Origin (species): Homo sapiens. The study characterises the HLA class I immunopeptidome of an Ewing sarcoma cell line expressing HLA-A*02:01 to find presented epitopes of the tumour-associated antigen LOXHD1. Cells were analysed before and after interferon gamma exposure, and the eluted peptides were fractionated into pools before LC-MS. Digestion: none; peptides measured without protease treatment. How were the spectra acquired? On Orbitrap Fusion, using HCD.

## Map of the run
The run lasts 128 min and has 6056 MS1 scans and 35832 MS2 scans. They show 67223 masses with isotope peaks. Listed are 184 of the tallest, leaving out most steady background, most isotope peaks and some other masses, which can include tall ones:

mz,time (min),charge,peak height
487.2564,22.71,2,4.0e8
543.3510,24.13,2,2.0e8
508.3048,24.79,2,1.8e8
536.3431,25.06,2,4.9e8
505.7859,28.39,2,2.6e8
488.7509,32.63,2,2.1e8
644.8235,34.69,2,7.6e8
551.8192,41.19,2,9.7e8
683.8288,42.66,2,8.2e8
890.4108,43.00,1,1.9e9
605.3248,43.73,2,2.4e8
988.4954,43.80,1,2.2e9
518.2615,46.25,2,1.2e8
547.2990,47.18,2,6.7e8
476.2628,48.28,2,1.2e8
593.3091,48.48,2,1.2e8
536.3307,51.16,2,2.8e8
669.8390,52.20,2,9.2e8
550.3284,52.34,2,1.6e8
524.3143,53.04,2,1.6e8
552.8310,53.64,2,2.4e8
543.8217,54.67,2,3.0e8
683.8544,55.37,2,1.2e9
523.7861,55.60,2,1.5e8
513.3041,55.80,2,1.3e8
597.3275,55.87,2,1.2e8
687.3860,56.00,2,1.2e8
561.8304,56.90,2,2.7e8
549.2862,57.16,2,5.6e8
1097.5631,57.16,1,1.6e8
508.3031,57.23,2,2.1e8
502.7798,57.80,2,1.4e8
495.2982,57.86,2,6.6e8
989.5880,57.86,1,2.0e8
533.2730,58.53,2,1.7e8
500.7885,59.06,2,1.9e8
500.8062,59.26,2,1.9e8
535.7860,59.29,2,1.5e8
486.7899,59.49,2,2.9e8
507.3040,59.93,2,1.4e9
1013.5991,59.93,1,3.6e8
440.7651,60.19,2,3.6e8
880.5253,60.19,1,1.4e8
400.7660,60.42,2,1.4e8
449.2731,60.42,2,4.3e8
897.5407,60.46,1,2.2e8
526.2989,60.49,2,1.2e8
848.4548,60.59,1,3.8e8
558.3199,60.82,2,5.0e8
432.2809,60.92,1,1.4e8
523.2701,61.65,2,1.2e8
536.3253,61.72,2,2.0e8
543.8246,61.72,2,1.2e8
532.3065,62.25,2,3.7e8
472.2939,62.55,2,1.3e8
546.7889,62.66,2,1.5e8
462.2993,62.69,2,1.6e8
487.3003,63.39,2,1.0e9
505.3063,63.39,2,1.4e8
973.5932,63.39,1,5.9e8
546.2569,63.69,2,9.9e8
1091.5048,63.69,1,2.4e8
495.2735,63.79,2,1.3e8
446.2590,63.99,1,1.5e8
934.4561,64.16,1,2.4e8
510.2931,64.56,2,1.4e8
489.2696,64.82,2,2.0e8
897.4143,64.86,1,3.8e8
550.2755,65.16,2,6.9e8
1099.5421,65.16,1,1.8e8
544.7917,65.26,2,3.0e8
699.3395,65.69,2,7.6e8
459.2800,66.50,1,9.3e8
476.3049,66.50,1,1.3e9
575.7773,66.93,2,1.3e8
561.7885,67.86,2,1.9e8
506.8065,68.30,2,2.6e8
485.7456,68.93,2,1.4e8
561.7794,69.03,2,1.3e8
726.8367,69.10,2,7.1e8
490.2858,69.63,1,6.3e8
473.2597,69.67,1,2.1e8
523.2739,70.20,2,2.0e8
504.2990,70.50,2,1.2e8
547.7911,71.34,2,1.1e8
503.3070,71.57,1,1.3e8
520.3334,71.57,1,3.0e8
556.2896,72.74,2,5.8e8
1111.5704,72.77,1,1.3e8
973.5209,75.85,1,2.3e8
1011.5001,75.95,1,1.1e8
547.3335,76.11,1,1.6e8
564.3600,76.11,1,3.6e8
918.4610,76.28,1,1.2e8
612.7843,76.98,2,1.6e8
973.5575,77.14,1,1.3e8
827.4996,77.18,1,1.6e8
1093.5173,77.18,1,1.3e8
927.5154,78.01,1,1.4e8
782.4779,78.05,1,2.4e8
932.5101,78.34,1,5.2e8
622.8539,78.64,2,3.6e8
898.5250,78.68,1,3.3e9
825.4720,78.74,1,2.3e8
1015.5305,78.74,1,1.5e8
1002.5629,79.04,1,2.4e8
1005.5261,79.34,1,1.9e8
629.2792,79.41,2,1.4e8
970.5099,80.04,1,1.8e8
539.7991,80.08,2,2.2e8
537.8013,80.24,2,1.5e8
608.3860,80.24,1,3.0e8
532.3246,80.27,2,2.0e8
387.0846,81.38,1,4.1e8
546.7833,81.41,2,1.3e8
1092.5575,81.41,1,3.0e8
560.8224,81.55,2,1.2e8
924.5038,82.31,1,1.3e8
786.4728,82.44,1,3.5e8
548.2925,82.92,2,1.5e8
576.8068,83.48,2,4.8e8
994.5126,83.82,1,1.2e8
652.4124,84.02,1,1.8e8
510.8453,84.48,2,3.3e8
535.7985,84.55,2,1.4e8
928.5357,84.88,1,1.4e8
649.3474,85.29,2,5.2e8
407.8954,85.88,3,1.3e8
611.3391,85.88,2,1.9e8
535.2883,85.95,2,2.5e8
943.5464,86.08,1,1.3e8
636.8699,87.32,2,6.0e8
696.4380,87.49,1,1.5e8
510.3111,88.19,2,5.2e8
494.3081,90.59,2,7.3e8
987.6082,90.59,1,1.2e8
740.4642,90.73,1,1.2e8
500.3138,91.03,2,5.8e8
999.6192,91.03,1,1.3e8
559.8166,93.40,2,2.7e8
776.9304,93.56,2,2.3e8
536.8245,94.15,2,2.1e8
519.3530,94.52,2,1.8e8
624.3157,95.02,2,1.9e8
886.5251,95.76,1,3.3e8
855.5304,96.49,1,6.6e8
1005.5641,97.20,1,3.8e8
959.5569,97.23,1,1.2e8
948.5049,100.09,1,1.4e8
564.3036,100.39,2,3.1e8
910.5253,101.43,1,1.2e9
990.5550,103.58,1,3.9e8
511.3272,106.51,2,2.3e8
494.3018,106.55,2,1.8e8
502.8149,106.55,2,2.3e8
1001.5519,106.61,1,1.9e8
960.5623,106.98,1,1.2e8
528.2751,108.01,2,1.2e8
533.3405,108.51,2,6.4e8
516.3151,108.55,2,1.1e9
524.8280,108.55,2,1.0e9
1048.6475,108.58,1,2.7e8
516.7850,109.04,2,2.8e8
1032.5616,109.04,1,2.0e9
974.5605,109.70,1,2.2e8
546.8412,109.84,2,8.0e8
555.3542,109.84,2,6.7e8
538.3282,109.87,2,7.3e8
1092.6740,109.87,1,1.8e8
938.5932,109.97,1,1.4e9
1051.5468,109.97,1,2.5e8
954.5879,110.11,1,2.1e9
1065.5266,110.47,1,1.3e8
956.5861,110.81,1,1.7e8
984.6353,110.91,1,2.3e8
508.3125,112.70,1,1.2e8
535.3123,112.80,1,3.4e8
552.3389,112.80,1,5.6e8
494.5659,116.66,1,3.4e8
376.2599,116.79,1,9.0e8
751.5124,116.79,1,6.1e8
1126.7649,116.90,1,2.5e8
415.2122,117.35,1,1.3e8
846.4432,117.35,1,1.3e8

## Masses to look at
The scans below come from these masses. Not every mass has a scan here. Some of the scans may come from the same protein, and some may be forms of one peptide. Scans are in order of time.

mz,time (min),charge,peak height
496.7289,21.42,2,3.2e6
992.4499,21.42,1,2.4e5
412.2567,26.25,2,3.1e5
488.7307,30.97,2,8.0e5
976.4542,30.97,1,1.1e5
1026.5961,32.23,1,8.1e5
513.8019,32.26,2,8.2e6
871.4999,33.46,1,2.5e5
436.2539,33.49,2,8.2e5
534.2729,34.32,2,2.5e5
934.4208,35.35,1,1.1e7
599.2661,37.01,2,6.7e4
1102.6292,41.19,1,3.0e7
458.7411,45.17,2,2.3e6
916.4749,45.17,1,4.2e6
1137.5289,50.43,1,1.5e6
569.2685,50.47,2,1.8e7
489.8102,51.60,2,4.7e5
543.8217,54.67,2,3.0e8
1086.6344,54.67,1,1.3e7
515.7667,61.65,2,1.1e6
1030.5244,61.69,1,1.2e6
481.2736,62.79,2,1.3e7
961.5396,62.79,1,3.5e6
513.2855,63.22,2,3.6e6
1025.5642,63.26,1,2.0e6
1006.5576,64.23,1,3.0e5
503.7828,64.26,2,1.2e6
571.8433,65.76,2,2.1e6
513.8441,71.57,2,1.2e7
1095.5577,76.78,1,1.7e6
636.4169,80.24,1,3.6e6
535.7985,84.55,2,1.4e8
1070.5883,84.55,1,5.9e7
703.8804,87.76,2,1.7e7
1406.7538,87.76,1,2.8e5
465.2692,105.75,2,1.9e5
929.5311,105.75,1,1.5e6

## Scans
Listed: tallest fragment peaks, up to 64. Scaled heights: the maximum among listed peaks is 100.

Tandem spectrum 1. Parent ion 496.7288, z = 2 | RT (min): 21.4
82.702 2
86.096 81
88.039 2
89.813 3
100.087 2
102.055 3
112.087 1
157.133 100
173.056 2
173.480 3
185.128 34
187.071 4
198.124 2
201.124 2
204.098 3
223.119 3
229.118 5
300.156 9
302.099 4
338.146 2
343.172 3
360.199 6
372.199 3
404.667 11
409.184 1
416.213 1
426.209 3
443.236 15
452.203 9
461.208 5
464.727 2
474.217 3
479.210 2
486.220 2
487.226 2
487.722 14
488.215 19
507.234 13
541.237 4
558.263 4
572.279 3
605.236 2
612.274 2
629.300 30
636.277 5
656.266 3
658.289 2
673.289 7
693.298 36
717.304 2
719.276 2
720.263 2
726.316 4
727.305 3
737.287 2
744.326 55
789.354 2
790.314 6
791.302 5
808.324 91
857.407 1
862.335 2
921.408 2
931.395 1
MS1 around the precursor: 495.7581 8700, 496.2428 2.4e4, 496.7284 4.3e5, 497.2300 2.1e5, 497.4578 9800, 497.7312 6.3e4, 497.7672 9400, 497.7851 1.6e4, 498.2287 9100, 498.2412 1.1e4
Peak assignments: 86.096 -> L/I immonium, 88.039 -> D immonium, 102.055 -> E immonium, 112.087 -> R-NH3 immonium, 157.133 -> a2, 173.056 -> int(DG), 185.128 -> b2, 187.071 -> y2-NH3, 201.124 -> int(LD-CO), 204.098 -> y2, 229.118 -> int(LD), 300.156 -> b3, 302.099 -> int(DGE), 338.146 -> y6-H2O++, 343.172 -> y3-NH3, 360.199 -> y3, 404.667 -> y7++, 443.236 -> y4-CH4SO, 452.203 -> b8++, 461.208 -> y8++, 464.727 -> p-CH4SO++, 486.220 -> b5, 487.722 -> p-H2O++, 488.215 -> p-NH3++, 507.234 -> y4, 572.279 -> y5-CH4SO, 629.300 -> y6-CH4SO, 636.277 -> y5, 693.298 -> y6, 744.326 -> y7-CH4SO, 789.354 -> b7, 790.314 -> y7-H2O, 791.302 -> y7-NH3, 808.324 -> y7, 857.407 -> y8-CH4SO, 921.408 -> y8
Peptide matches:
  ALDGEM[Oxidation]RNA, probability 0.99

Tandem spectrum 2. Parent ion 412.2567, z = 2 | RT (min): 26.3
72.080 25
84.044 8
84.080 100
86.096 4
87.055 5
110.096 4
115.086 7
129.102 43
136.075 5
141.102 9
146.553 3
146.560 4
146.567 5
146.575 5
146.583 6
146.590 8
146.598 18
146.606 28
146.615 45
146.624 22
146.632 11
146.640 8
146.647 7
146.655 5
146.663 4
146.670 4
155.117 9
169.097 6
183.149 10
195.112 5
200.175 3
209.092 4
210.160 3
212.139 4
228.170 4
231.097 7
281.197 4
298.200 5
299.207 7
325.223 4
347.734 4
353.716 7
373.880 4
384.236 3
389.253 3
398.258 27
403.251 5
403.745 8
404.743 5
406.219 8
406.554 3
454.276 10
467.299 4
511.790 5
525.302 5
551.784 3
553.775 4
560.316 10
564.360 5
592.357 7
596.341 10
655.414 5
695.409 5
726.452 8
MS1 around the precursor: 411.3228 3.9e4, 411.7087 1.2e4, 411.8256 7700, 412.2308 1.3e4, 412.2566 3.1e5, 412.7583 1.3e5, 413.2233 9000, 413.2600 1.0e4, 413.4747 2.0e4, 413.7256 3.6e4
Peak assignments: 72.080 -> V immonium, 84.080 -> K-NH3 immonium, 200.175 -> a2, 210.160 -> b2-H2O, 228.170 -> b2, 281.197 -> b3-H2O, 299.207 -> b3, 353.716 -> b8++, 403.251 -> p-H2O++, 403.745 -> p-NH3++, 467.299 -> b5, 525.302 -> y6, 596.341 -> y7, 695.409 -> y8
Peptide matches:
  KVAPAPAAV, probability 0.99

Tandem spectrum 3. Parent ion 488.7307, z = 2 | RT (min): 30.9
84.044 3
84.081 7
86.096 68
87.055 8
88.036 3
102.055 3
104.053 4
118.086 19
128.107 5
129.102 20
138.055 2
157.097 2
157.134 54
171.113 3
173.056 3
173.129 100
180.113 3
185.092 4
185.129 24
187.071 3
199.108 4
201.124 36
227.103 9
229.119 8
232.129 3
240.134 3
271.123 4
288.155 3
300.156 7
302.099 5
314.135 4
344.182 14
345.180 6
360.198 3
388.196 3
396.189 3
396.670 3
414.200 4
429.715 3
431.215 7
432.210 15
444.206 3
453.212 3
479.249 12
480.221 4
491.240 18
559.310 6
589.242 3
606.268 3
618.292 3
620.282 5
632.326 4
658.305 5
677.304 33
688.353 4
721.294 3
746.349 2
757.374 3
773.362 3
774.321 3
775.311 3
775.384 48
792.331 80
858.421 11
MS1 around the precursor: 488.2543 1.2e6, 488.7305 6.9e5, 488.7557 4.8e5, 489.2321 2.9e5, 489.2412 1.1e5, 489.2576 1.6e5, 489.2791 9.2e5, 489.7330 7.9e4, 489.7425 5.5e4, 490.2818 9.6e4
Against scan 1, this peptide measures about 16.00 Da lighter. Shared peaks include scan 1's b2, b3 and y3. Moved by the same mass, divided by the ion's charge: scan 1's b7 to 773.362, b8++ to 444.206, y4 to 491.240, y5 to 620.282, y6 to 677.304.
Peak assignments: 84.044 -> E-H2O immonium, 86.096 -> L/I immonium, 87.055 -> N immonium, 102.055 -> E immonium, 104.053 -> M immonium, 157.134 -> a2, 173.056 -> int(DG), 185.129 -> b2, 187.071 -> y2-NH3, 201.124 -> int(LD-CO), 229.119 -> int(LD), 300.156 -> b3, 302.099 -> int(DGE), 360.198 -> y3, 396.670 -> y7++, 444.206 -> b8++, 453.212 -> y8++, 480.221 -> p-NH3++, 491.240 -> y4, 620.282 -> y5, 677.304 -> y6, 773.362 -> b7, 774.321 -> y7-H2O, 775.311 -> y7-NH3, 792.331 -> y7
Peptide matches:
  ALDGEMRNA, probability 0.99

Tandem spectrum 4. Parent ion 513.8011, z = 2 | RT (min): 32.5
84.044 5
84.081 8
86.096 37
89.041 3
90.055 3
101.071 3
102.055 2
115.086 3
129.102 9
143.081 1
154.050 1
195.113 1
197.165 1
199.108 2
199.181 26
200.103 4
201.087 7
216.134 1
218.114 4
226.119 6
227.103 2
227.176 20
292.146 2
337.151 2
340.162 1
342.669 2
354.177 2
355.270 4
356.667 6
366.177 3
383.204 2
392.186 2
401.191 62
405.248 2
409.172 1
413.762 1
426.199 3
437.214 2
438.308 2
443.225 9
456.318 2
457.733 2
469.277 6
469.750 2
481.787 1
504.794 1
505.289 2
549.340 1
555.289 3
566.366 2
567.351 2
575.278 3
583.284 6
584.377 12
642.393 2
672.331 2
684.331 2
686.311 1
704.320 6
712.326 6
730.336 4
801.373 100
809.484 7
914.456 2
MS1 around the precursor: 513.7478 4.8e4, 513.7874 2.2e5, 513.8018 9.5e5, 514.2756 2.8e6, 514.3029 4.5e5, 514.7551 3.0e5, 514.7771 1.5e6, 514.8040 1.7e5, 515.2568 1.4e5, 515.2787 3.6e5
Peak assignments: 84.044 -> Q-NH3 immonium, 84.081 -> K-NH3 immonium, 86.096 -> L/I immonium, 90.055 -> y1, 101.071 -> Q immonium, 200.103 -> y2-H2O, 201.087 -> y2-NH3, 218.114 -> y2, 354.177 -> int(QPQ), 355.270 -> b3, 405.248 -> b7++, 426.199 -> y4-NH3, 438.308 -> b4-H2O, 443.225 -> y4, 456.318 -> b4, 469.277 -> b8++, 504.794 -> p-H2O++, 505.289 -> p-NH3++, 566.366 -> b5-H2O, 567.351 -> b5-NH3, 584.377 -> b5, 672.331 -> y6, 809.484 -> b7
Peptide matches:
  KLLTQPQQA, probability 0.99

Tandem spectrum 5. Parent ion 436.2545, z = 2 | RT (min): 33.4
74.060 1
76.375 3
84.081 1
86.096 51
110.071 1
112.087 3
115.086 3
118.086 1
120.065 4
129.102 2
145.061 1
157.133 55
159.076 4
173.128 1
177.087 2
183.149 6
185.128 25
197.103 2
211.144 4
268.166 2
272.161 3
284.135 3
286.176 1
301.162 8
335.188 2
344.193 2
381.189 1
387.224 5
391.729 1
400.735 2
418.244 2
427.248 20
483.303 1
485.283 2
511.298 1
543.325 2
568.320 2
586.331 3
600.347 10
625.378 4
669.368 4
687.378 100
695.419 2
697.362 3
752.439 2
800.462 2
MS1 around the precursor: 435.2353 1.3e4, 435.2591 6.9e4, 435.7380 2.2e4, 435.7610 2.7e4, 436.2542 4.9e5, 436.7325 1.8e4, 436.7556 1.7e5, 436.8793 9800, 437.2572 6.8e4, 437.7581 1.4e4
Peak assignments: 74.060 -> T immonium, 86.096 -> L/I immonium, 112.087 -> R-NH3 immonium, 120.065 -> y1, 145.061 -> int(SG), 157.133 -> a2, 159.076 -> y2-H2O, 177.087 -> y2, 183.149 -> int(PL-CO), 185.128 -> b2, 211.144 -> int(PL), 268.166 -> int(PLG), 272.161 -> b3, 301.162 -> int(SGR), 335.188 -> y7-H2O++, 344.193 -> y7++, 387.224 -> y4, 391.729 -> y8-H2O++, 400.735 -> y8++, 427.248 -> p-H2O++, 485.283 -> b5, 543.325 -> y5, 600.347 -> y6, 669.368 -> y7-H2O, 687.378 -> y7, 695.419 -> b7, 752.439 -> b8, 800.462 -> y8
Peptide matches:
  ALSGRPLGT, probability 0.99

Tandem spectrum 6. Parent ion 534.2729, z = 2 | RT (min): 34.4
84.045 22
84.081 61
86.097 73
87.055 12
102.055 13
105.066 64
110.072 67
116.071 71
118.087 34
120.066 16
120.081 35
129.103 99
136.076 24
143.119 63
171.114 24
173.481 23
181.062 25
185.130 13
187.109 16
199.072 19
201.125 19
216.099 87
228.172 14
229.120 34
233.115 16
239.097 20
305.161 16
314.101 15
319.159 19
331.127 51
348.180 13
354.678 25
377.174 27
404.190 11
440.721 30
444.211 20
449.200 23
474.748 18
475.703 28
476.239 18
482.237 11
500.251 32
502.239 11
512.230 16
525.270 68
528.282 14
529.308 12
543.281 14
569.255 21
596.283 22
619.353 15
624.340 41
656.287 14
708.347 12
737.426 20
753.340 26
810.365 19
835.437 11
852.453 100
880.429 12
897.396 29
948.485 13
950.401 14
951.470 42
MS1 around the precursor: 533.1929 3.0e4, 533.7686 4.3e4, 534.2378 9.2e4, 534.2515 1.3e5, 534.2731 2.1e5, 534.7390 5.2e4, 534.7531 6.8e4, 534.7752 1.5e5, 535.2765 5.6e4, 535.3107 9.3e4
Peak assignments: 84.045 -> Q-NH3 immonium, 84.081 -> K-NH3 immonium, 86.097 -> L/I immonium, 87.055 -> N immonium, 102.055 -> y1-H2O, 120.066 -> y1, 136.076 -> Y immonium, 199.072 -> b2-NH3, 216.099 -> b2, 314.101 -> b3-NH3, 331.127 -> b3, 444.211 -> b4, 474.748 -> b8++, 525.270 -> y4, 543.281 -> b5, 624.340 -> y5, 737.426 -> y6, 852.453 -> y7, 948.485 -> b8
Peptide matches:
  SQDIVKYNT, probability 0.99

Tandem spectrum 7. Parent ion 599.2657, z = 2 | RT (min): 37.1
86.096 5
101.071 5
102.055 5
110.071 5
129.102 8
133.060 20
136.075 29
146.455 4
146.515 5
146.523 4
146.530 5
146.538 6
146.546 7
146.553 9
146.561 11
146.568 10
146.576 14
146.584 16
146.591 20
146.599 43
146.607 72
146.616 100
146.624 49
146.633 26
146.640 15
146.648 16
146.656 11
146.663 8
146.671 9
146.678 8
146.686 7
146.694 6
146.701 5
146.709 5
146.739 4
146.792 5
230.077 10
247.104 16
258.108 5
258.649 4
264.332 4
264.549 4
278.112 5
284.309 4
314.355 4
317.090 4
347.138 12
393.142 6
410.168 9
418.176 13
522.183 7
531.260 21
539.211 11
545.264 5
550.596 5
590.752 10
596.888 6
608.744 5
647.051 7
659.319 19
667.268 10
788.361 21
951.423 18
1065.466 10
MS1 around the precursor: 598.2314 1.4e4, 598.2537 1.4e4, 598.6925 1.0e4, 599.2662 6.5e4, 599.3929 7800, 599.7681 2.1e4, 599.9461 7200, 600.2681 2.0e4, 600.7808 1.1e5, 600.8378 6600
Peak assignments: 86.096 -> L/I immonium, 101.071 -> Q immonium, 102.055 -> E immonium, 133.060 -> y1, 136.075 -> Y immonium, 230.077 -> y2-NH3, 247.104 -> y2, 347.138 -> b3, 393.142 -> y3-NH3, 410.168 -> y3, 418.176 -> b4, 522.183 -> y4-NH3, 531.260 -> b5, 539.211 -> y4, 590.752 -> p-NH3++, 659.319 -> b6, 667.268 -> y5, 788.361 -> b7, 951.423 -> b8, 1065.466 -> b9
Peptide matches:
  M[Oxidation]AQALQEYNN, probability 0.99

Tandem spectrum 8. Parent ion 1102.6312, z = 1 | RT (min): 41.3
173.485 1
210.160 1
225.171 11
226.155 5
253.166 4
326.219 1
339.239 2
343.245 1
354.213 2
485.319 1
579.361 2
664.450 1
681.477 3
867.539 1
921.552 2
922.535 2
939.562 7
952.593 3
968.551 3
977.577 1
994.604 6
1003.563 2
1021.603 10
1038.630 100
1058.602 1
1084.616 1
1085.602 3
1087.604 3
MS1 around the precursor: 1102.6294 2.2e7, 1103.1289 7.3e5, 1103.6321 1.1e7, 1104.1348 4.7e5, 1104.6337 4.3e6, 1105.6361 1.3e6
Peak assignments: 343.245 -> a3, 579.361 -> b5-NH3, 921.552 -> b8-CH4SO, 1038.630 -> p-CH4SO, 1084.616 -> p-H2O, 1085.602 -> p-NH3
Peptide matches:
  RLTPKLM[Oxidation]EV, probability 0.60

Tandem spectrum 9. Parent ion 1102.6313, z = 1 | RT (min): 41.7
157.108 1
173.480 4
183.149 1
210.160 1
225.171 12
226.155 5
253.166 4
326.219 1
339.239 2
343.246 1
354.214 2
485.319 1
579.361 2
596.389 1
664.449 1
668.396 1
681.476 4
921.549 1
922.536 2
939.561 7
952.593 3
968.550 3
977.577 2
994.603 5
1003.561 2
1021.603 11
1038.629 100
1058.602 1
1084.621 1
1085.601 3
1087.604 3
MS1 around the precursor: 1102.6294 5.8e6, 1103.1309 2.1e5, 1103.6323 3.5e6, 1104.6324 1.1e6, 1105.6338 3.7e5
Peak assignments: 343.246 -> a3, 579.361 -> b5-NH3, 596.389 -> b5, 668.396 -> y6-CH4SO, 921.549 -> b8-CH4SO, 1038.629 -> p-CH4SO, 1084.621 -> p-H2O, 1085.601 -> p-NH3
Peptide matches:
  RLTPKLM[Oxidation]EV, probability 0.60

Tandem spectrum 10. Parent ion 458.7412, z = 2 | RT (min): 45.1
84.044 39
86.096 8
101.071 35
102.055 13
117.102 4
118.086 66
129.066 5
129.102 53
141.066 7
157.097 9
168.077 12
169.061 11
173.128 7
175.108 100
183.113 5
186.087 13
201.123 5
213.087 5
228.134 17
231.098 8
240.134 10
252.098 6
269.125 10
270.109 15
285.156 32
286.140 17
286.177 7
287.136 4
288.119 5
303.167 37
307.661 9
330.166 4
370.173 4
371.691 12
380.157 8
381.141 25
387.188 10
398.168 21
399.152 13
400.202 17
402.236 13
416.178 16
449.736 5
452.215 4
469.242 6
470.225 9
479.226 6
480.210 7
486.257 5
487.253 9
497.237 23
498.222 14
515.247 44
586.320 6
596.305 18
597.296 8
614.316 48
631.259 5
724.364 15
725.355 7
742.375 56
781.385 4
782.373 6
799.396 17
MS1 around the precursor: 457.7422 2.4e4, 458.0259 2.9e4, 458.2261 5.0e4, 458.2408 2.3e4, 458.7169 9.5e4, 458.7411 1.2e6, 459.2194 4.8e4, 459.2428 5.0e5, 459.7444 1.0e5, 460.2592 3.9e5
Peak assignments: 84.044 -> E-H2O immonium, 101.071 -> a1, 102.055 -> E immonium, 118.086 -> y1, 157.097 -> y2-H2O, 168.077 -> b2-H2O, 169.061 -> b2-NH3, 175.108 -> y2, 186.087 -> b2, 213.087 -> int(TE-H2O), 228.134 -> int(VQ), 231.098 -> int(TE), 269.125 -> b3-H2O, 270.109 -> b3-NH3, 285.156 -> y3-H2O, 286.140 -> y3-NH3, 287.136 -> b3, 288.119 -> int(GTE), 303.167 -> y3, 330.166 -> int(TEV), 387.188 -> int(GTEV), 398.168 -> b4-H2O, 399.152 -> b4-NH3, 402.236 -> y4, 416.178 -> b4, 449.736 -> p-H2O++, 487.253 -> a5, 497.237 -> b5-H2O, 498.222 -> b5-NH3, 515.247 -> b5, 586.320 -> a6, 596.305 -> b6-H2O, 614.316 -> b6, 724.364 -> b7-H2O, 725.355 -> b7-NH3, 742.375 -> b7, 781.385 -> b8-H2O, 782.373 -> b8-NH3, 799.396 -> b8
Peptide matches:
  QGTEVVQGV, probability 0.99

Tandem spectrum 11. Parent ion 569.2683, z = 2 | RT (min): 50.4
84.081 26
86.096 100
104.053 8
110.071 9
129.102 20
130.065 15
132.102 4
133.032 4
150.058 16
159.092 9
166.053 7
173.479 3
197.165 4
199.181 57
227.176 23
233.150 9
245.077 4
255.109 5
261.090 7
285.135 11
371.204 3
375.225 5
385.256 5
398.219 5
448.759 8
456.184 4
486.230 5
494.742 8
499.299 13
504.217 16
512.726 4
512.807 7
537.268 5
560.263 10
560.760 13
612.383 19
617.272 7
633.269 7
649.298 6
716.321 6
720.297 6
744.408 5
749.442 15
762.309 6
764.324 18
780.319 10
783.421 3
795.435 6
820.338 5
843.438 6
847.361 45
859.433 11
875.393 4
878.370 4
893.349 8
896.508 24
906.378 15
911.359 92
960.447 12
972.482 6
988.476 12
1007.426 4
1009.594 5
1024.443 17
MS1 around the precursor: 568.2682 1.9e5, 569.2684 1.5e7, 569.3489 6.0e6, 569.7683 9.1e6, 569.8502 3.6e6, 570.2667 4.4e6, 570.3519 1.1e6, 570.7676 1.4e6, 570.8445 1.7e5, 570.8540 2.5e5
Peak assignments: 86.096 -> L/I immonium, 104.053 -> M immonium, 150.058 -> y1, 199.181 -> a2, 227.176 -> b2, 245.077 -> int(DE), 261.090 -> y2-H2O, 371.204 -> int(DRV), 456.184 -> y7++, 486.230 -> b8-NH3++, 494.742 -> b8++, 504.217 -> y8-NH3++, 512.726 -> y8++, 537.268 -> p-CH4SO++, 560.263 -> p-H2O++, 560.760 -> p-H2O++ isotope, 649.298 -> y5, 744.408 -> b6, 764.324 -> y6, 795.435 -> b7-CH4SO, 847.361 -> y7-CH4SO, 859.433 -> b7, 893.349 -> y7-H2O, 911.359 -> y7, 960.447 -> y8-CH4SO, 988.476 -> b8, 1007.426 -> y8-NH3, 1024.443 -> y8
Peptide matches:
  LLM[Oxidation]DRVDEM, probability 0.99
Likely also present: KIFHINPRL, charge 2, m/z 569.35; its peaks: 132.102 -> y1, 385.256 -> y3, 499.299 -> y4, 612.383 -> y5, 749.442 -> y6, 896.508 -> y7, 1009.594 -> y8

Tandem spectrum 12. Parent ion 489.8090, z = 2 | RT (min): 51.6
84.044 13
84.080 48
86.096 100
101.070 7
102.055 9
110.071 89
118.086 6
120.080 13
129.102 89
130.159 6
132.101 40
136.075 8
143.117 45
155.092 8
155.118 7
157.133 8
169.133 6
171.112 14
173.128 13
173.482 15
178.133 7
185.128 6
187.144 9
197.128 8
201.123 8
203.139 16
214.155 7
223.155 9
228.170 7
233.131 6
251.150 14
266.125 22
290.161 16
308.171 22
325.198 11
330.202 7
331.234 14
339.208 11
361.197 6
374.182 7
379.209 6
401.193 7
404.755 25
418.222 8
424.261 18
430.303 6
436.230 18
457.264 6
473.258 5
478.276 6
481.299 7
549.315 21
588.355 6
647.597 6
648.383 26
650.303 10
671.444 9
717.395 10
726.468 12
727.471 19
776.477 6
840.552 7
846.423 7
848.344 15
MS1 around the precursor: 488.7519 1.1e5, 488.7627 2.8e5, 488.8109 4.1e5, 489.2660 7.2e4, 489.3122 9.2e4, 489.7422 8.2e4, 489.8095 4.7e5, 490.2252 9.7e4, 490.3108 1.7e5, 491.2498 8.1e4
Peak assignments: 84.044 -> Q-NH3 immonium, 84.080 -> K-NH3 immonium, 86.096 -> L/I immonium, 101.070 -> Q immonium, 110.071 -> H immonium, 132.101 -> y1, 143.117 -> a2, 171.112 -> b2, 185.128 -> y2-H2O, 203.139 -> y2, 223.155 -> int(LH-CO), 228.170 -> int(VK), 251.150 -> int(LH), 266.125 -> int(HQ), 290.161 -> b3-H2O, 308.171 -> b3, 331.234 -> y3, 379.209 -> int(LHQ), 404.755 -> y7++, 418.222 -> b4-H2O, 424.261 -> b8++, 430.303 -> y4, 436.230 -> b4, 478.276 -> int(HQIV), 481.299 -> p-NH3++, 549.315 -> b5, 648.383 -> b6, 671.444 -> y6, 776.477 -> b7
Peptide matches:
  GLHQIVKAL, probability 0.99

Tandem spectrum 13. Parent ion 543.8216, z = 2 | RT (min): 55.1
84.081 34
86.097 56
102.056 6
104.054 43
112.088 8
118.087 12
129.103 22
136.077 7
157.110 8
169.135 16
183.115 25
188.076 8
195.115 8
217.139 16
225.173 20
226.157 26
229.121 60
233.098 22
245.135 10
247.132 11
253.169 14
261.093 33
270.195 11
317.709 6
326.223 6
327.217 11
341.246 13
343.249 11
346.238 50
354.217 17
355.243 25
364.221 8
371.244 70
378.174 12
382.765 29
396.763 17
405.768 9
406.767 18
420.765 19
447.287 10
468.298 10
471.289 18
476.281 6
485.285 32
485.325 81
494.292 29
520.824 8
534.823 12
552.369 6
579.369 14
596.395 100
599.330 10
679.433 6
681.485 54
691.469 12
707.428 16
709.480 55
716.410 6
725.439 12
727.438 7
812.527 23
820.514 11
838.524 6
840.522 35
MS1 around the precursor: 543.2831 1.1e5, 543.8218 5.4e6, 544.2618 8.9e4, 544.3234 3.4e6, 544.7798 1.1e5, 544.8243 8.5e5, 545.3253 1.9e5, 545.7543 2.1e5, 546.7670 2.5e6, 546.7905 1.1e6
Peak assignments: 84.081 -> K-NH3 immonium, 86.097 -> L/I immonium, 102.056 -> E immonium, 104.054 -> M immonium, 112.088 -> R-NH3 immonium, 118.087 -> y1, 217.139 -> int(LM-CO), 226.157 -> int(PK), 229.121 -> y2-H2O, 233.098 -> int(ME-CO), 245.135 -> int(LM), 247.132 -> y2, 253.169 -> b2-NH3, 261.093 -> int(ME), 270.195 -> b2, 343.249 -> a3, 346.238 -> b6-H2O++, 354.217 -> b3-NH3, 355.243 -> b6++, 371.244 -> b3, 378.174 -> y3, 420.765 -> b7++, 468.298 -> b4, 476.281 -> b8-H2O++, 485.285 -> b8++, 534.823 -> p-H2O++, 579.369 -> b5-NH3, 596.395 -> b5, 599.330 -> int(PKLME), 681.485 -> a6, 691.469 -> b6-H2O, 709.480 -> b6, 716.410 -> y6, 812.527 -> a7, 840.522 -> b7
Peptide matches:
  RLTPKLMEV, probability 0.99

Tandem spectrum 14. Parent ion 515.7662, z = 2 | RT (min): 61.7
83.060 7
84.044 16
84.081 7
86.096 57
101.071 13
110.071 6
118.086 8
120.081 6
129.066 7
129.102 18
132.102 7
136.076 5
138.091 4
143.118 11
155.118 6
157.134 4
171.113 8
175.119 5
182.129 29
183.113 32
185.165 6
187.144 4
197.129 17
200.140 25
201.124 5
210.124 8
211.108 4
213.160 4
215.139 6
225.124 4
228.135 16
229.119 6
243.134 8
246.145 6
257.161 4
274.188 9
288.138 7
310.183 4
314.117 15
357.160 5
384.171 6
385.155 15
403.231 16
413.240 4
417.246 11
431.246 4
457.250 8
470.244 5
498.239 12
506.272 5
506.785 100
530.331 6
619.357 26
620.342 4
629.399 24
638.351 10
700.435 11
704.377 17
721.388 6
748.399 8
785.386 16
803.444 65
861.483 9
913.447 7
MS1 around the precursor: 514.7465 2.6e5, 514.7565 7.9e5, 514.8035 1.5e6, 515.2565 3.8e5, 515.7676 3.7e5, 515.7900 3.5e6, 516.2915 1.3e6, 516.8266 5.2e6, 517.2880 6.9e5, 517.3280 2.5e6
Peak assignments: 84.044 -> a1, 84.081 -> K-NH3 immonium, 86.096 -> L/I immonium, 101.071 -> Q immonium, 118.086 -> y1, 197.129 -> a2, 225.124 -> b2, 229.119 -> y2-NH3, 246.145 -> y2, 620.342 -> b6-H2O, 638.351 -> b6, 721.388 -> b7-CH4SO, 785.386 -> b7, 913.447 -> b8
Peptide matches:
  [Gln->pyro-Glu]-QIGDKIM[Oxidation]QV, probability 0.99
Likely also present: QVCAIIERV, charge 2, m/z 515.79; its peaks: 228.135 -> b2, 274.188 -> y2, 403.231 -> y3, 629.399 -> y5, 700.435 -> y6, 803.444 -> y7

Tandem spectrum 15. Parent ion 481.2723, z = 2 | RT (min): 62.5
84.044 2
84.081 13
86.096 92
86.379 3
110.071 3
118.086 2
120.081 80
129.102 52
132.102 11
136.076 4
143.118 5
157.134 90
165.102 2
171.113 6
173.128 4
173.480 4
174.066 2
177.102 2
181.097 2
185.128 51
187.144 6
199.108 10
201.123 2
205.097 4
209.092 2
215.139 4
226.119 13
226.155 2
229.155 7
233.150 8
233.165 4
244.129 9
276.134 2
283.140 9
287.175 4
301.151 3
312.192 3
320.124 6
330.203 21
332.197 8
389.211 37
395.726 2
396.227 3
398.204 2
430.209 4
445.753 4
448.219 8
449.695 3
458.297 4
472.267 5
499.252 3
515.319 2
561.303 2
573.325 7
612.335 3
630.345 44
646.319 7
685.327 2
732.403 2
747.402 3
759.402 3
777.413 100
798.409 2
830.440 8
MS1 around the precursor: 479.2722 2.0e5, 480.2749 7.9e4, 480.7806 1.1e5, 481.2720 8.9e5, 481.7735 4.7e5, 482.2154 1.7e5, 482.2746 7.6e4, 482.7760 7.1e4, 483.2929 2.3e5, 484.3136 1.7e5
Peak assignments: 84.081 -> K-NH3 immonium, 86.096 -> L/I immonium, 120.081 -> F immonium, 132.102 -> y1, 157.134 -> a2, 171.113 -> int(PT-CO), 177.102 -> int(FG-CO), 181.097 -> int(PT-H2O), 185.128 -> b2, 199.108 -> int(PT), 205.097 -> int(FG), 215.139 -> y2-H2O, 226.155 -> int(KP), 233.150 -> y2, 244.129 -> int(DK), 301.151 -> int(GDK), 312.192 -> y3-H2O, 320.124 -> int(FGD), 330.203 -> y3, 332.197 -> b3, 398.204 -> int(GDKP), 445.753 -> y8++, 448.219 -> int(FGDK), 458.297 -> y4, 472.267 -> p-H2O++, 573.325 -> y5, 612.335 -> y6-H2O, 630.345 -> y6, 759.402 -> y7-H2O, 777.413 -> y7, 830.440 -> b8
Peptide matches:
  ALFGDKPTI, probability 0.99

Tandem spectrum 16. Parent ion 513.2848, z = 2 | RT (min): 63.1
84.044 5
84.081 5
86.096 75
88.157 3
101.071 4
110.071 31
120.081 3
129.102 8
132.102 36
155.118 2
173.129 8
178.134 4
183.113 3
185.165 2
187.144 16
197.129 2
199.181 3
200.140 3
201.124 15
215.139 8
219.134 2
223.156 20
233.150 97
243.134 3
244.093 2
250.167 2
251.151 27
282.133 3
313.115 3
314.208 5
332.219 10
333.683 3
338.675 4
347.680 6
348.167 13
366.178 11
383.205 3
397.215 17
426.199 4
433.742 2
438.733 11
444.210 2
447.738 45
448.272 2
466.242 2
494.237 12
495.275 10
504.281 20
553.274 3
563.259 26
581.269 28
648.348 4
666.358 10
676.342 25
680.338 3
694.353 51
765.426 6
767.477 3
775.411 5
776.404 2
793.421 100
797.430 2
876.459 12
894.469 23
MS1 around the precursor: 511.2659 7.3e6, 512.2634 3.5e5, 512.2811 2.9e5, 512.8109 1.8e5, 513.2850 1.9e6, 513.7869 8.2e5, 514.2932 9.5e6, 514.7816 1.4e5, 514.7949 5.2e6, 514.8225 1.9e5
Peak assignments: 84.044 -> Q-NH3 immonium, 86.096 -> L/I immonium, 101.071 -> Q immonium, 110.071 -> H immonium, 132.102 -> y1, 173.129 -> int(SI-CO), 183.113 -> int(SI-H2O), 201.124 -> int(SI), 215.139 -> y2-H2O, 223.156 -> a2, 233.150 -> y2, 244.093 -> int(DQ), 251.151 -> b2, 282.133 -> b5-H2O++, 314.208 -> y3-H2O, 332.219 -> y3, 338.675 -> b6-H2O++, 347.680 -> b6++, 348.167 -> b3-H2O, 366.178 -> b3, 397.215 -> b7++, 438.733 -> b8-H2O++, 444.210 -> int(LDQS), 447.738 -> b8++, 466.242 -> a4, 494.237 -> b4, 504.281 -> p-H2O++, 553.274 -> a5, 563.259 -> b5-H2O, 581.269 -> b5, 666.358 -> a6, 676.342 -> b6-H2O, 694.353 -> b6, 765.426 -> a7, 793.421 -> b7, 876.459 -> b8-H2O, 894.469 -> b8
Peptide matches:
  HLDQSIVTI, probability 0.99

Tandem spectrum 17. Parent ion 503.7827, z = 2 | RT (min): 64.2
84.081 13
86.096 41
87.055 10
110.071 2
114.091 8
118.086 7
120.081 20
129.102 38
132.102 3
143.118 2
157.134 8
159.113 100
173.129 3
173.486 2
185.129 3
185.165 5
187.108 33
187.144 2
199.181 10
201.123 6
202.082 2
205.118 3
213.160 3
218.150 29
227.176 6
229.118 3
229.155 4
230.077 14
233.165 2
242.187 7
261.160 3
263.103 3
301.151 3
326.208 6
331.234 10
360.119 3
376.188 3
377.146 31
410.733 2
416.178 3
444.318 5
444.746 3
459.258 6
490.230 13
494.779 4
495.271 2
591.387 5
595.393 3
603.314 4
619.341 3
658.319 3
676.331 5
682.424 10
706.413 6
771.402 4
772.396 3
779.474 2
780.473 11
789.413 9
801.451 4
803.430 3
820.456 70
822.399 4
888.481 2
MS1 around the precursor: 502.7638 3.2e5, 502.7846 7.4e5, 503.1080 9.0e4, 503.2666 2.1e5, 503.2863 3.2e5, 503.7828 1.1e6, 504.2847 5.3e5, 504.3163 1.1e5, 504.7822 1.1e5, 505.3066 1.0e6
Peak assignments: 84.081 -> K-NH3 immonium, 86.096 -> L/I immonium, 87.055 -> N immonium, 120.081 -> F immonium, 159.113 -> a2, 187.108 -> b2, 199.181 -> int(II-CO), 201.123 -> y2-NH3, 202.082 -> int(ND-CO), 218.150 -> y2, 227.176 -> int(II), 230.077 -> int(ND), 233.165 -> int(FI-CO), 242.187 -> int(IK), 261.160 -> int(FI), 263.103 -> int(DF), 301.151 -> b3, 331.234 -> y3, 376.188 -> int(DFI), 377.146 -> int(NDF), 410.733 -> y7++, 416.178 -> b4, 444.318 -> y4, 459.258 -> b8++, 490.230 -> int(NDFI), 494.779 -> p-H2O++, 495.271 -> p-NH3++, 591.387 -> y5, 658.319 -> b6-H2O, 676.331 -> b6, 706.413 -> y6, 771.402 -> b7-H2O, 789.413 -> b7, 803.430 -> y7-NH3, 820.456 -> y7
Peptide matches:
  SVNDFIIKA, probability 0.99

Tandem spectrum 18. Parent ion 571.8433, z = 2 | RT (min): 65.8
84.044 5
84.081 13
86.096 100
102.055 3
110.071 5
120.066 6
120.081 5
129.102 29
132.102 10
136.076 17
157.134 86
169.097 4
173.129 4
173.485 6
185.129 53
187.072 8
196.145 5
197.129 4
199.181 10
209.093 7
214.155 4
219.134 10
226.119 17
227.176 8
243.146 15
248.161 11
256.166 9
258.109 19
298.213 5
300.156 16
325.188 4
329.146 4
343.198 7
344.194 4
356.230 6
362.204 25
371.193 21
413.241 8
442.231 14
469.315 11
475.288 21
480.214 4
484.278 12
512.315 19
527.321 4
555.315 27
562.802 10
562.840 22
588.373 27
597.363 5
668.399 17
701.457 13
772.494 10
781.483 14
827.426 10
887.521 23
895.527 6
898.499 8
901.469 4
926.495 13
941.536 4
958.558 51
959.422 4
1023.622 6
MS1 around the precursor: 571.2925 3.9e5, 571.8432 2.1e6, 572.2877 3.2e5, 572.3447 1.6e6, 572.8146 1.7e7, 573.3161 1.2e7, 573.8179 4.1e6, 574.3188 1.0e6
Peak assignments: 84.081 -> K-NH3 immonium, 86.096 -> L/I immonium, 102.055 -> y1-H2O, 120.066 -> y1, 157.134 -> a2, 185.129 -> b2, 187.072 -> int(AD), 199.181 -> int(IL-CO), 227.176 -> int(IL), 243.146 -> int(NK), 248.161 -> y2, 256.166 -> b3, 258.109 -> int(ADA), 298.213 -> int(AIL), 300.156 -> int(LAD), 343.198 -> a4, 344.194 -> y3-H2O, 356.230 -> int(INK), 362.204 -> y3, 371.193 -> b4, 413.241 -> int(DAIL), 442.231 -> b5, 469.315 -> int(LINK), 475.288 -> y4, 512.315 -> b10++, 527.321 -> y10-H2O++, 555.315 -> b6, 562.840 -> p-H2O++, 588.373 -> y5, 668.399 -> b7, 701.457 -> y6, 772.494 -> y7, 781.483 -> b8, 887.521 -> y8, 895.527 -> b9, 941.536 -> y9-NH3, 958.558 -> y9, 1023.622 -> b10
Peptide matches:
  ALADAILINKT, probability 0.99

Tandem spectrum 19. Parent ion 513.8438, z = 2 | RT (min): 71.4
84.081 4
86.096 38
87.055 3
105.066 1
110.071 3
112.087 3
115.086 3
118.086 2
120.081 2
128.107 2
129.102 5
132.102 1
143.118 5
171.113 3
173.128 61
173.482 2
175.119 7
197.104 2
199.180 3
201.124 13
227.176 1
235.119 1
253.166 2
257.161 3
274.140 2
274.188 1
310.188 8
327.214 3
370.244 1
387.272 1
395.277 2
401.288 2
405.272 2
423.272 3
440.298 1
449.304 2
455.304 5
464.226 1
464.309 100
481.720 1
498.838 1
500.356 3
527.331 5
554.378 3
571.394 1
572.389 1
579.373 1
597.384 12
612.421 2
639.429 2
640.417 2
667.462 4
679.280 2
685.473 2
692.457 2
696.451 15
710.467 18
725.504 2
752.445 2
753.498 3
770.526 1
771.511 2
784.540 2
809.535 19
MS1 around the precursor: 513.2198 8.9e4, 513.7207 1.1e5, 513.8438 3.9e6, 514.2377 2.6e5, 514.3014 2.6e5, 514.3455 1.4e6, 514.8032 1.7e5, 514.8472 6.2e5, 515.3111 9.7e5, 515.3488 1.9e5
Peak assignments: 86.096 -> L/I immonium, 112.087 -> R-NH3 immonium, 118.086 -> y1, 143.118 -> int(LG-CO), 171.113 -> int(LG), 173.128 -> a2, 199.180 -> int(IL-CO), 201.124 -> b2, 227.176 -> int(IL), 257.161 -> y2-NH3, 274.188 -> y2, 327.214 -> int(LGR), 370.244 -> y3-NH3, 387.272 -> y3, 405.272 -> y7-NH3++, 440.298 -> int(ILGR), 455.304 -> b8++, 500.356 -> y4, 527.331 -> b5, 612.421 -> a6, 639.429 -> y5-NH3, 640.417 -> b6, 696.451 -> y6-NH3, 725.504 -> a7, 753.498 -> b7, 809.535 -> y7-NH3
Peptide matches:
  SILGRIIRV, probability 0.99

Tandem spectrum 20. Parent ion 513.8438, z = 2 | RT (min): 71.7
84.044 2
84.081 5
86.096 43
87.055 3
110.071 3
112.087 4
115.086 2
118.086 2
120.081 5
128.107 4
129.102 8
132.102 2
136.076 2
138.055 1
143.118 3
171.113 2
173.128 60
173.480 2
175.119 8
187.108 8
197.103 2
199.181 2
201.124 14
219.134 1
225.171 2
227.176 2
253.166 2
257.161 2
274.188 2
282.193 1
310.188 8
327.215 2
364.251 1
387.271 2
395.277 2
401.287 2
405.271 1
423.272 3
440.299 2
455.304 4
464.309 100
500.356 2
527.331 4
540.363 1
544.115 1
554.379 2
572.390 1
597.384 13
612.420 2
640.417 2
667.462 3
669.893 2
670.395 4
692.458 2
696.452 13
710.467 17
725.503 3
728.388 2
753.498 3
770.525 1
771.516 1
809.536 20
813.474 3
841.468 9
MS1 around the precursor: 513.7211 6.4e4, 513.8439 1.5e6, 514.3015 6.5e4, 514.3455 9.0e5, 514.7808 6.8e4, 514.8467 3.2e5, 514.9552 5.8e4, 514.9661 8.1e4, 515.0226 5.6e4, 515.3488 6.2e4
Same precursor as scan 19 and at about the same time. Recurring here: scan 19's b5, b6, b7, b8++, y1, y2, y3 and y4.
Peak assignments: 86.096 -> L/I immonium, 112.087 -> R-NH3 immonium, 118.086 -> y1, 173.128 -> a2, 201.124 -> b2, 257.161 -> y2-NH3, 274.188 -> y2, 327.215 -> int(LGR), 387.271 -> y3, 405.271 -> y7-NH3++, 440.299 -> int(ILGR), 455.304 -> b8++, 500.356 -> y4, 527.331 -> b5, 612.420 -> a6, 640.417 -> b6, 696.452 -> y6-NH3, 725.503 -> a7, 753.498 -> b7, 809.536 -> y7-NH3
Peptide matches:
  SILGRIIRV, probability 0.99

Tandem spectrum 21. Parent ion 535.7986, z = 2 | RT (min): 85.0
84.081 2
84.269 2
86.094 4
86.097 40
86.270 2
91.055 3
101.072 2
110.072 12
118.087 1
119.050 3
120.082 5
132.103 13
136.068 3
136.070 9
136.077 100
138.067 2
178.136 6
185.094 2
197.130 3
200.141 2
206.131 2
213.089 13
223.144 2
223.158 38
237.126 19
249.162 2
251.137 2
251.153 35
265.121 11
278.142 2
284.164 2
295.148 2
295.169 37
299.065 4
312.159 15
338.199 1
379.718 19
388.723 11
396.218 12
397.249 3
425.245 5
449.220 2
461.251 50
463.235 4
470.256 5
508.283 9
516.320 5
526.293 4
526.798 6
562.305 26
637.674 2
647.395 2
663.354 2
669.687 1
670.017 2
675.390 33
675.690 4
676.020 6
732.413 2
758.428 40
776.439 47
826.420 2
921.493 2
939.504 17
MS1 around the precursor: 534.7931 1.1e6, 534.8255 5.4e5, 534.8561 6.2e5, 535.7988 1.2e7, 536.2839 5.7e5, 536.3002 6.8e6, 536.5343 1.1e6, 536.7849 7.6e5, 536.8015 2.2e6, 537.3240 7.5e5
Peak assignments: 86.097 -> L/I immonium, 110.072 -> H immonium, 132.103 -> y1, 136.077 -> Y immonium, 185.094 -> int(PD-CO), 213.089 -> int(PD), 223.158 -> a2, 237.126 -> int(TY-CO), 251.153 -> b2, 265.121 -> int(TY), 295.169 -> y2, 312.159 -> int(PDV), 338.199 -> b6++, 379.718 -> b7-H2O++, 388.723 -> b7++, 396.218 -> y3, 425.245 -> int(IPDV), 461.251 -> b8-H2O++, 463.235 -> b4, 470.256 -> b8++, 526.293 -> int(PDVIT), 526.798 -> p-H2O++, 562.305 -> b5, 647.395 -> a6, 675.390 -> b6, 758.428 -> b7-H2O, 776.439 -> b7, 921.493 -> b8-H2O, 939.504 -> b8
Peptide matches:
  HIPDVITYL, probability 0.99

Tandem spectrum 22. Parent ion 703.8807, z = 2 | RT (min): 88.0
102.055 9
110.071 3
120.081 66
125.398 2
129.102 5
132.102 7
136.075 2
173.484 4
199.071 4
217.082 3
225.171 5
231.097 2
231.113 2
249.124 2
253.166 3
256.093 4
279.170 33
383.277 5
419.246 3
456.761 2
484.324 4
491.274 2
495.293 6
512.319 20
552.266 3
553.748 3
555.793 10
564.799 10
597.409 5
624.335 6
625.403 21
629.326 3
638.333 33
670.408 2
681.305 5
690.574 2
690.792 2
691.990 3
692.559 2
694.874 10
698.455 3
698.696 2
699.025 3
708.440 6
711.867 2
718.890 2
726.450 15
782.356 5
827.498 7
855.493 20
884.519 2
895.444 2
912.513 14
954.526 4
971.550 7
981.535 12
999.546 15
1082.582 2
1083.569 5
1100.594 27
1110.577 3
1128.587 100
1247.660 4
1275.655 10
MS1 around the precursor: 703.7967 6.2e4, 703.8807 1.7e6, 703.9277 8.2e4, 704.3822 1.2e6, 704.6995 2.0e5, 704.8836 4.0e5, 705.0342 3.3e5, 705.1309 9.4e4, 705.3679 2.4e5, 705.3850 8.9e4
Peak assignments: 102.055 -> E immonium, 120.081 -> F immonium, 132.102 -> y1, 199.071 -> int(SE-H2O), 217.082 -> int(SE), 231.097 -> int(TE), 253.166 -> b2-NH3, 279.170 -> y2, 383.277 -> b3, 419.246 -> b7-H2O++, 456.761 -> b8++, 484.324 -> a4, 491.274 -> b9-H2O++, 495.293 -> b4-NH3, 512.319 -> b4, 552.266 -> y5, 555.793 -> b10-H2O++, 564.799 -> b10++, 597.409 -> a5, 625.403 -> b5, 629.326 -> b11-H2O++, 638.333 -> b11++, 681.305 -> y6, 694.874 -> p-H2O++, 698.455 -> a6, 708.440 -> b6-H2O, 726.450 -> b6, 782.356 -> y7, 827.498 -> a7, 855.493 -> b7, 884.519 -> a8, 895.444 -> y8, 912.513 -> b8, 971.550 -> a9, 981.535 -> b9-H2O, 999.546 -> b9, 1100.594 -> a10, 1110.577 -> b10-H2O, 1128.587 -> b10, 1247.660 -> a11, 1275.655 -> b11
Peptide matches:
  RLLEITEGSEFL, probability 0.99

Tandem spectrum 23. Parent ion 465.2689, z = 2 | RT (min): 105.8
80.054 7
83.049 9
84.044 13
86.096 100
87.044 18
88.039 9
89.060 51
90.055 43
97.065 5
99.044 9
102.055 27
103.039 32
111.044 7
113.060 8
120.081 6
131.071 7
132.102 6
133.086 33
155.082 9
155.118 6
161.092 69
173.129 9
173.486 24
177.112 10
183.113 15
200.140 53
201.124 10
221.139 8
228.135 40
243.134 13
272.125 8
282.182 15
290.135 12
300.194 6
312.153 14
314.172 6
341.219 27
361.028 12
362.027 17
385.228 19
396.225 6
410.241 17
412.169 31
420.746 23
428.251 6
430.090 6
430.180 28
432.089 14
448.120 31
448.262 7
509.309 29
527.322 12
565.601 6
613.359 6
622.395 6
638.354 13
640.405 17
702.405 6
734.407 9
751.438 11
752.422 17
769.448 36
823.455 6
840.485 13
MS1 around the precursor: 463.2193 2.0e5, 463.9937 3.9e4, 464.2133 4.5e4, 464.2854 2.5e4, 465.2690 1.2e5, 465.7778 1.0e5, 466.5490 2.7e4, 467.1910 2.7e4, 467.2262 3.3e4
Peak assignments: 84.044 -> E-H2O immonium, 86.096 -> L/I immonium, 90.055 -> y1, 102.055 -> E immonium, 161.092 -> y2, 173.129 -> int(LS-CO), 183.113 -> int(LS-H2O), 200.140 -> a2, 201.124 -> int(LS), 228.135 -> b2, 243.134 -> int(LE), 272.125 -> y3-H2O, 282.182 -> int(LSV-H2O), 290.135 -> y3, 300.194 -> int(LSV), 314.172 -> int(LEA), 341.219 -> b3, 410.241 -> b4-H2O, 428.251 -> b4, 509.309 -> b5-H2O, 527.322 -> b5, 622.395 -> b6-H2O, 640.405 -> b6, 702.405 -> y7, 751.438 -> b7-H2O, 752.422 -> b7-NH3, 769.448 -> b7, 823.455 -> b8-NH3, 840.485 -> b8
Peptide matches:
  NLLSVLEAA, probability 0.99

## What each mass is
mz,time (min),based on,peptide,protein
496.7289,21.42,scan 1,ALDGEM[Oxidation]RNA,FDFT1
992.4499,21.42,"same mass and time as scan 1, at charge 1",ALDGEM[Oxidation]RNA,FDFT1
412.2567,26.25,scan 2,KVAPAPAAV,DLAT
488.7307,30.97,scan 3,ALDGEMRNA,FDFT1
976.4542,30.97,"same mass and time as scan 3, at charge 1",ALDGEMRNA,FDFT1
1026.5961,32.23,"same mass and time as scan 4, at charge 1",KLLTQPQQA,ABTB2
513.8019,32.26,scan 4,KLLTQPQQA,ABTB2
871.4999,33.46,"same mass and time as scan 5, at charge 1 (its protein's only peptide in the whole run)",ALSGRPLGT,NDUFB5 (rests on one peptide)
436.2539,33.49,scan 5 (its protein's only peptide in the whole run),ALSGRPLGT,NDUFB5 (rests on one peptide)
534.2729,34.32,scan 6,SQDIVKYNT,EIF3H
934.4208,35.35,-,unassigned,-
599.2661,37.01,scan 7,M[Oxidation]AQALQEYNN,EIF3H
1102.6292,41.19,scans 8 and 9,RLTPKLM[Oxidation]EV (uncertain),"EIF3H, if the peptide is right"
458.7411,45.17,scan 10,QGTEVVQGV,EIF3H
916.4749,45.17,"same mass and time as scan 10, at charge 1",QGTEVVQGV,EIF3H
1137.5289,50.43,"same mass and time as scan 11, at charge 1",LLM[Oxidation]DRVDEM,EIF3H
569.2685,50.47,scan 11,LLM[Oxidation]DRVDEM,EIF3H
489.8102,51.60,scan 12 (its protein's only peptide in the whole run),GLHQIVKAL,SCYL1 (rests on one peptide)
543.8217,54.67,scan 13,RLTPKLMEV,EIF3H
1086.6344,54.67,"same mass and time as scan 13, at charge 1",RLTPKLMEV,EIF3H
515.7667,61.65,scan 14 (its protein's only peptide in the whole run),[Gln->pyro-Glu]-QIGDKIM[Oxidation]QV,TAX1BP3 (rests on one peptide)
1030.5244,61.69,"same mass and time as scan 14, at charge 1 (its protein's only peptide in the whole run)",[Gln->pyro-Glu]-QIGDKIM[Oxidation]QV,TAX1BP3 (rests on one peptide)
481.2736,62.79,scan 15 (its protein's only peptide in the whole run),ALFGDKPTI,DEPDC1 (rests on one peptide)
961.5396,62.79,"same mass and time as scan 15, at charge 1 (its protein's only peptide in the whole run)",ALFGDKPTI,DEPDC1 (rests on one peptide)
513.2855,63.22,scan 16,HLDQSIVTI,ZNG1A (or a close relative)
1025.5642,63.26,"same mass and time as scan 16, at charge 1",HLDQSIVTI,ZNG1A (or a close relative)
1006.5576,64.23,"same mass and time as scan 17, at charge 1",SVNDFIIKA,DLAT (or a close relative)
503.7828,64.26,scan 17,SVNDFIIKA,DLAT (or a close relative)
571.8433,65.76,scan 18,ALADAILINKT,ZNG1A (or a close relative)
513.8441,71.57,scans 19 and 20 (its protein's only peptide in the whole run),SILGRIIRV,TENT4B (rests on one peptide)
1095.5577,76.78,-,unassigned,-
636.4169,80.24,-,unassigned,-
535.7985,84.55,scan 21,HIPDVITYL,FDFT1
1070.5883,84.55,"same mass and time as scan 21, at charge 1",HIPDVITYL,FDFT1
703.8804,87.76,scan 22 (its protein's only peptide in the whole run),RLLEITEGSEFL,ISCA2 (rests on one peptide)
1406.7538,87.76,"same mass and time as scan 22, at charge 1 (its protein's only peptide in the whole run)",RLLEITEGSEFL,ISCA2 (rests on one peptide)
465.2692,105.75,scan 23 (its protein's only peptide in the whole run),NLLSVLEAA,PRXL2A (rests on one peptide)
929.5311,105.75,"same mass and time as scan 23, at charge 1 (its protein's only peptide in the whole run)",NLLSVLEAA,PRXL2A (rests on one peptide)

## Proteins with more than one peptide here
- Scans 1, 3 and 21: 2 peptides of Squalene synthase (FDFT1, P37268). These scans cover residues 60-68 and 269-277 of its 417 residues.
- Scans 2 and 17: 2 peptides of Dihydrolipoyllysine-residue acetyltransferase component of pyruvate dehydrogenase complex, mitochondrial (DLAT, P10515). These scans cover residues 396-404 and 475-483 of its 647 residues. 1 of the peptides could also come from a close relative.
- Scans 6, 7, 10, 11 and 13: 5 peptides of Eukaryotic translation initiation factor 3 subunit H (EIF3H, O15372). These scans cover residues 58-66, 168-176, 245-262 and 343-352 of its 352 residues. Scans 8 and 9 may belong here too.
- Scans 16 and 18: 2 peptides of Zinc-regulated GTPase metalloprotein activator 1A (ZNG1A, Q9BRT8). These scans cover residues 195-205 and 269-277 of its 395 residues. Each could also come from a close relative.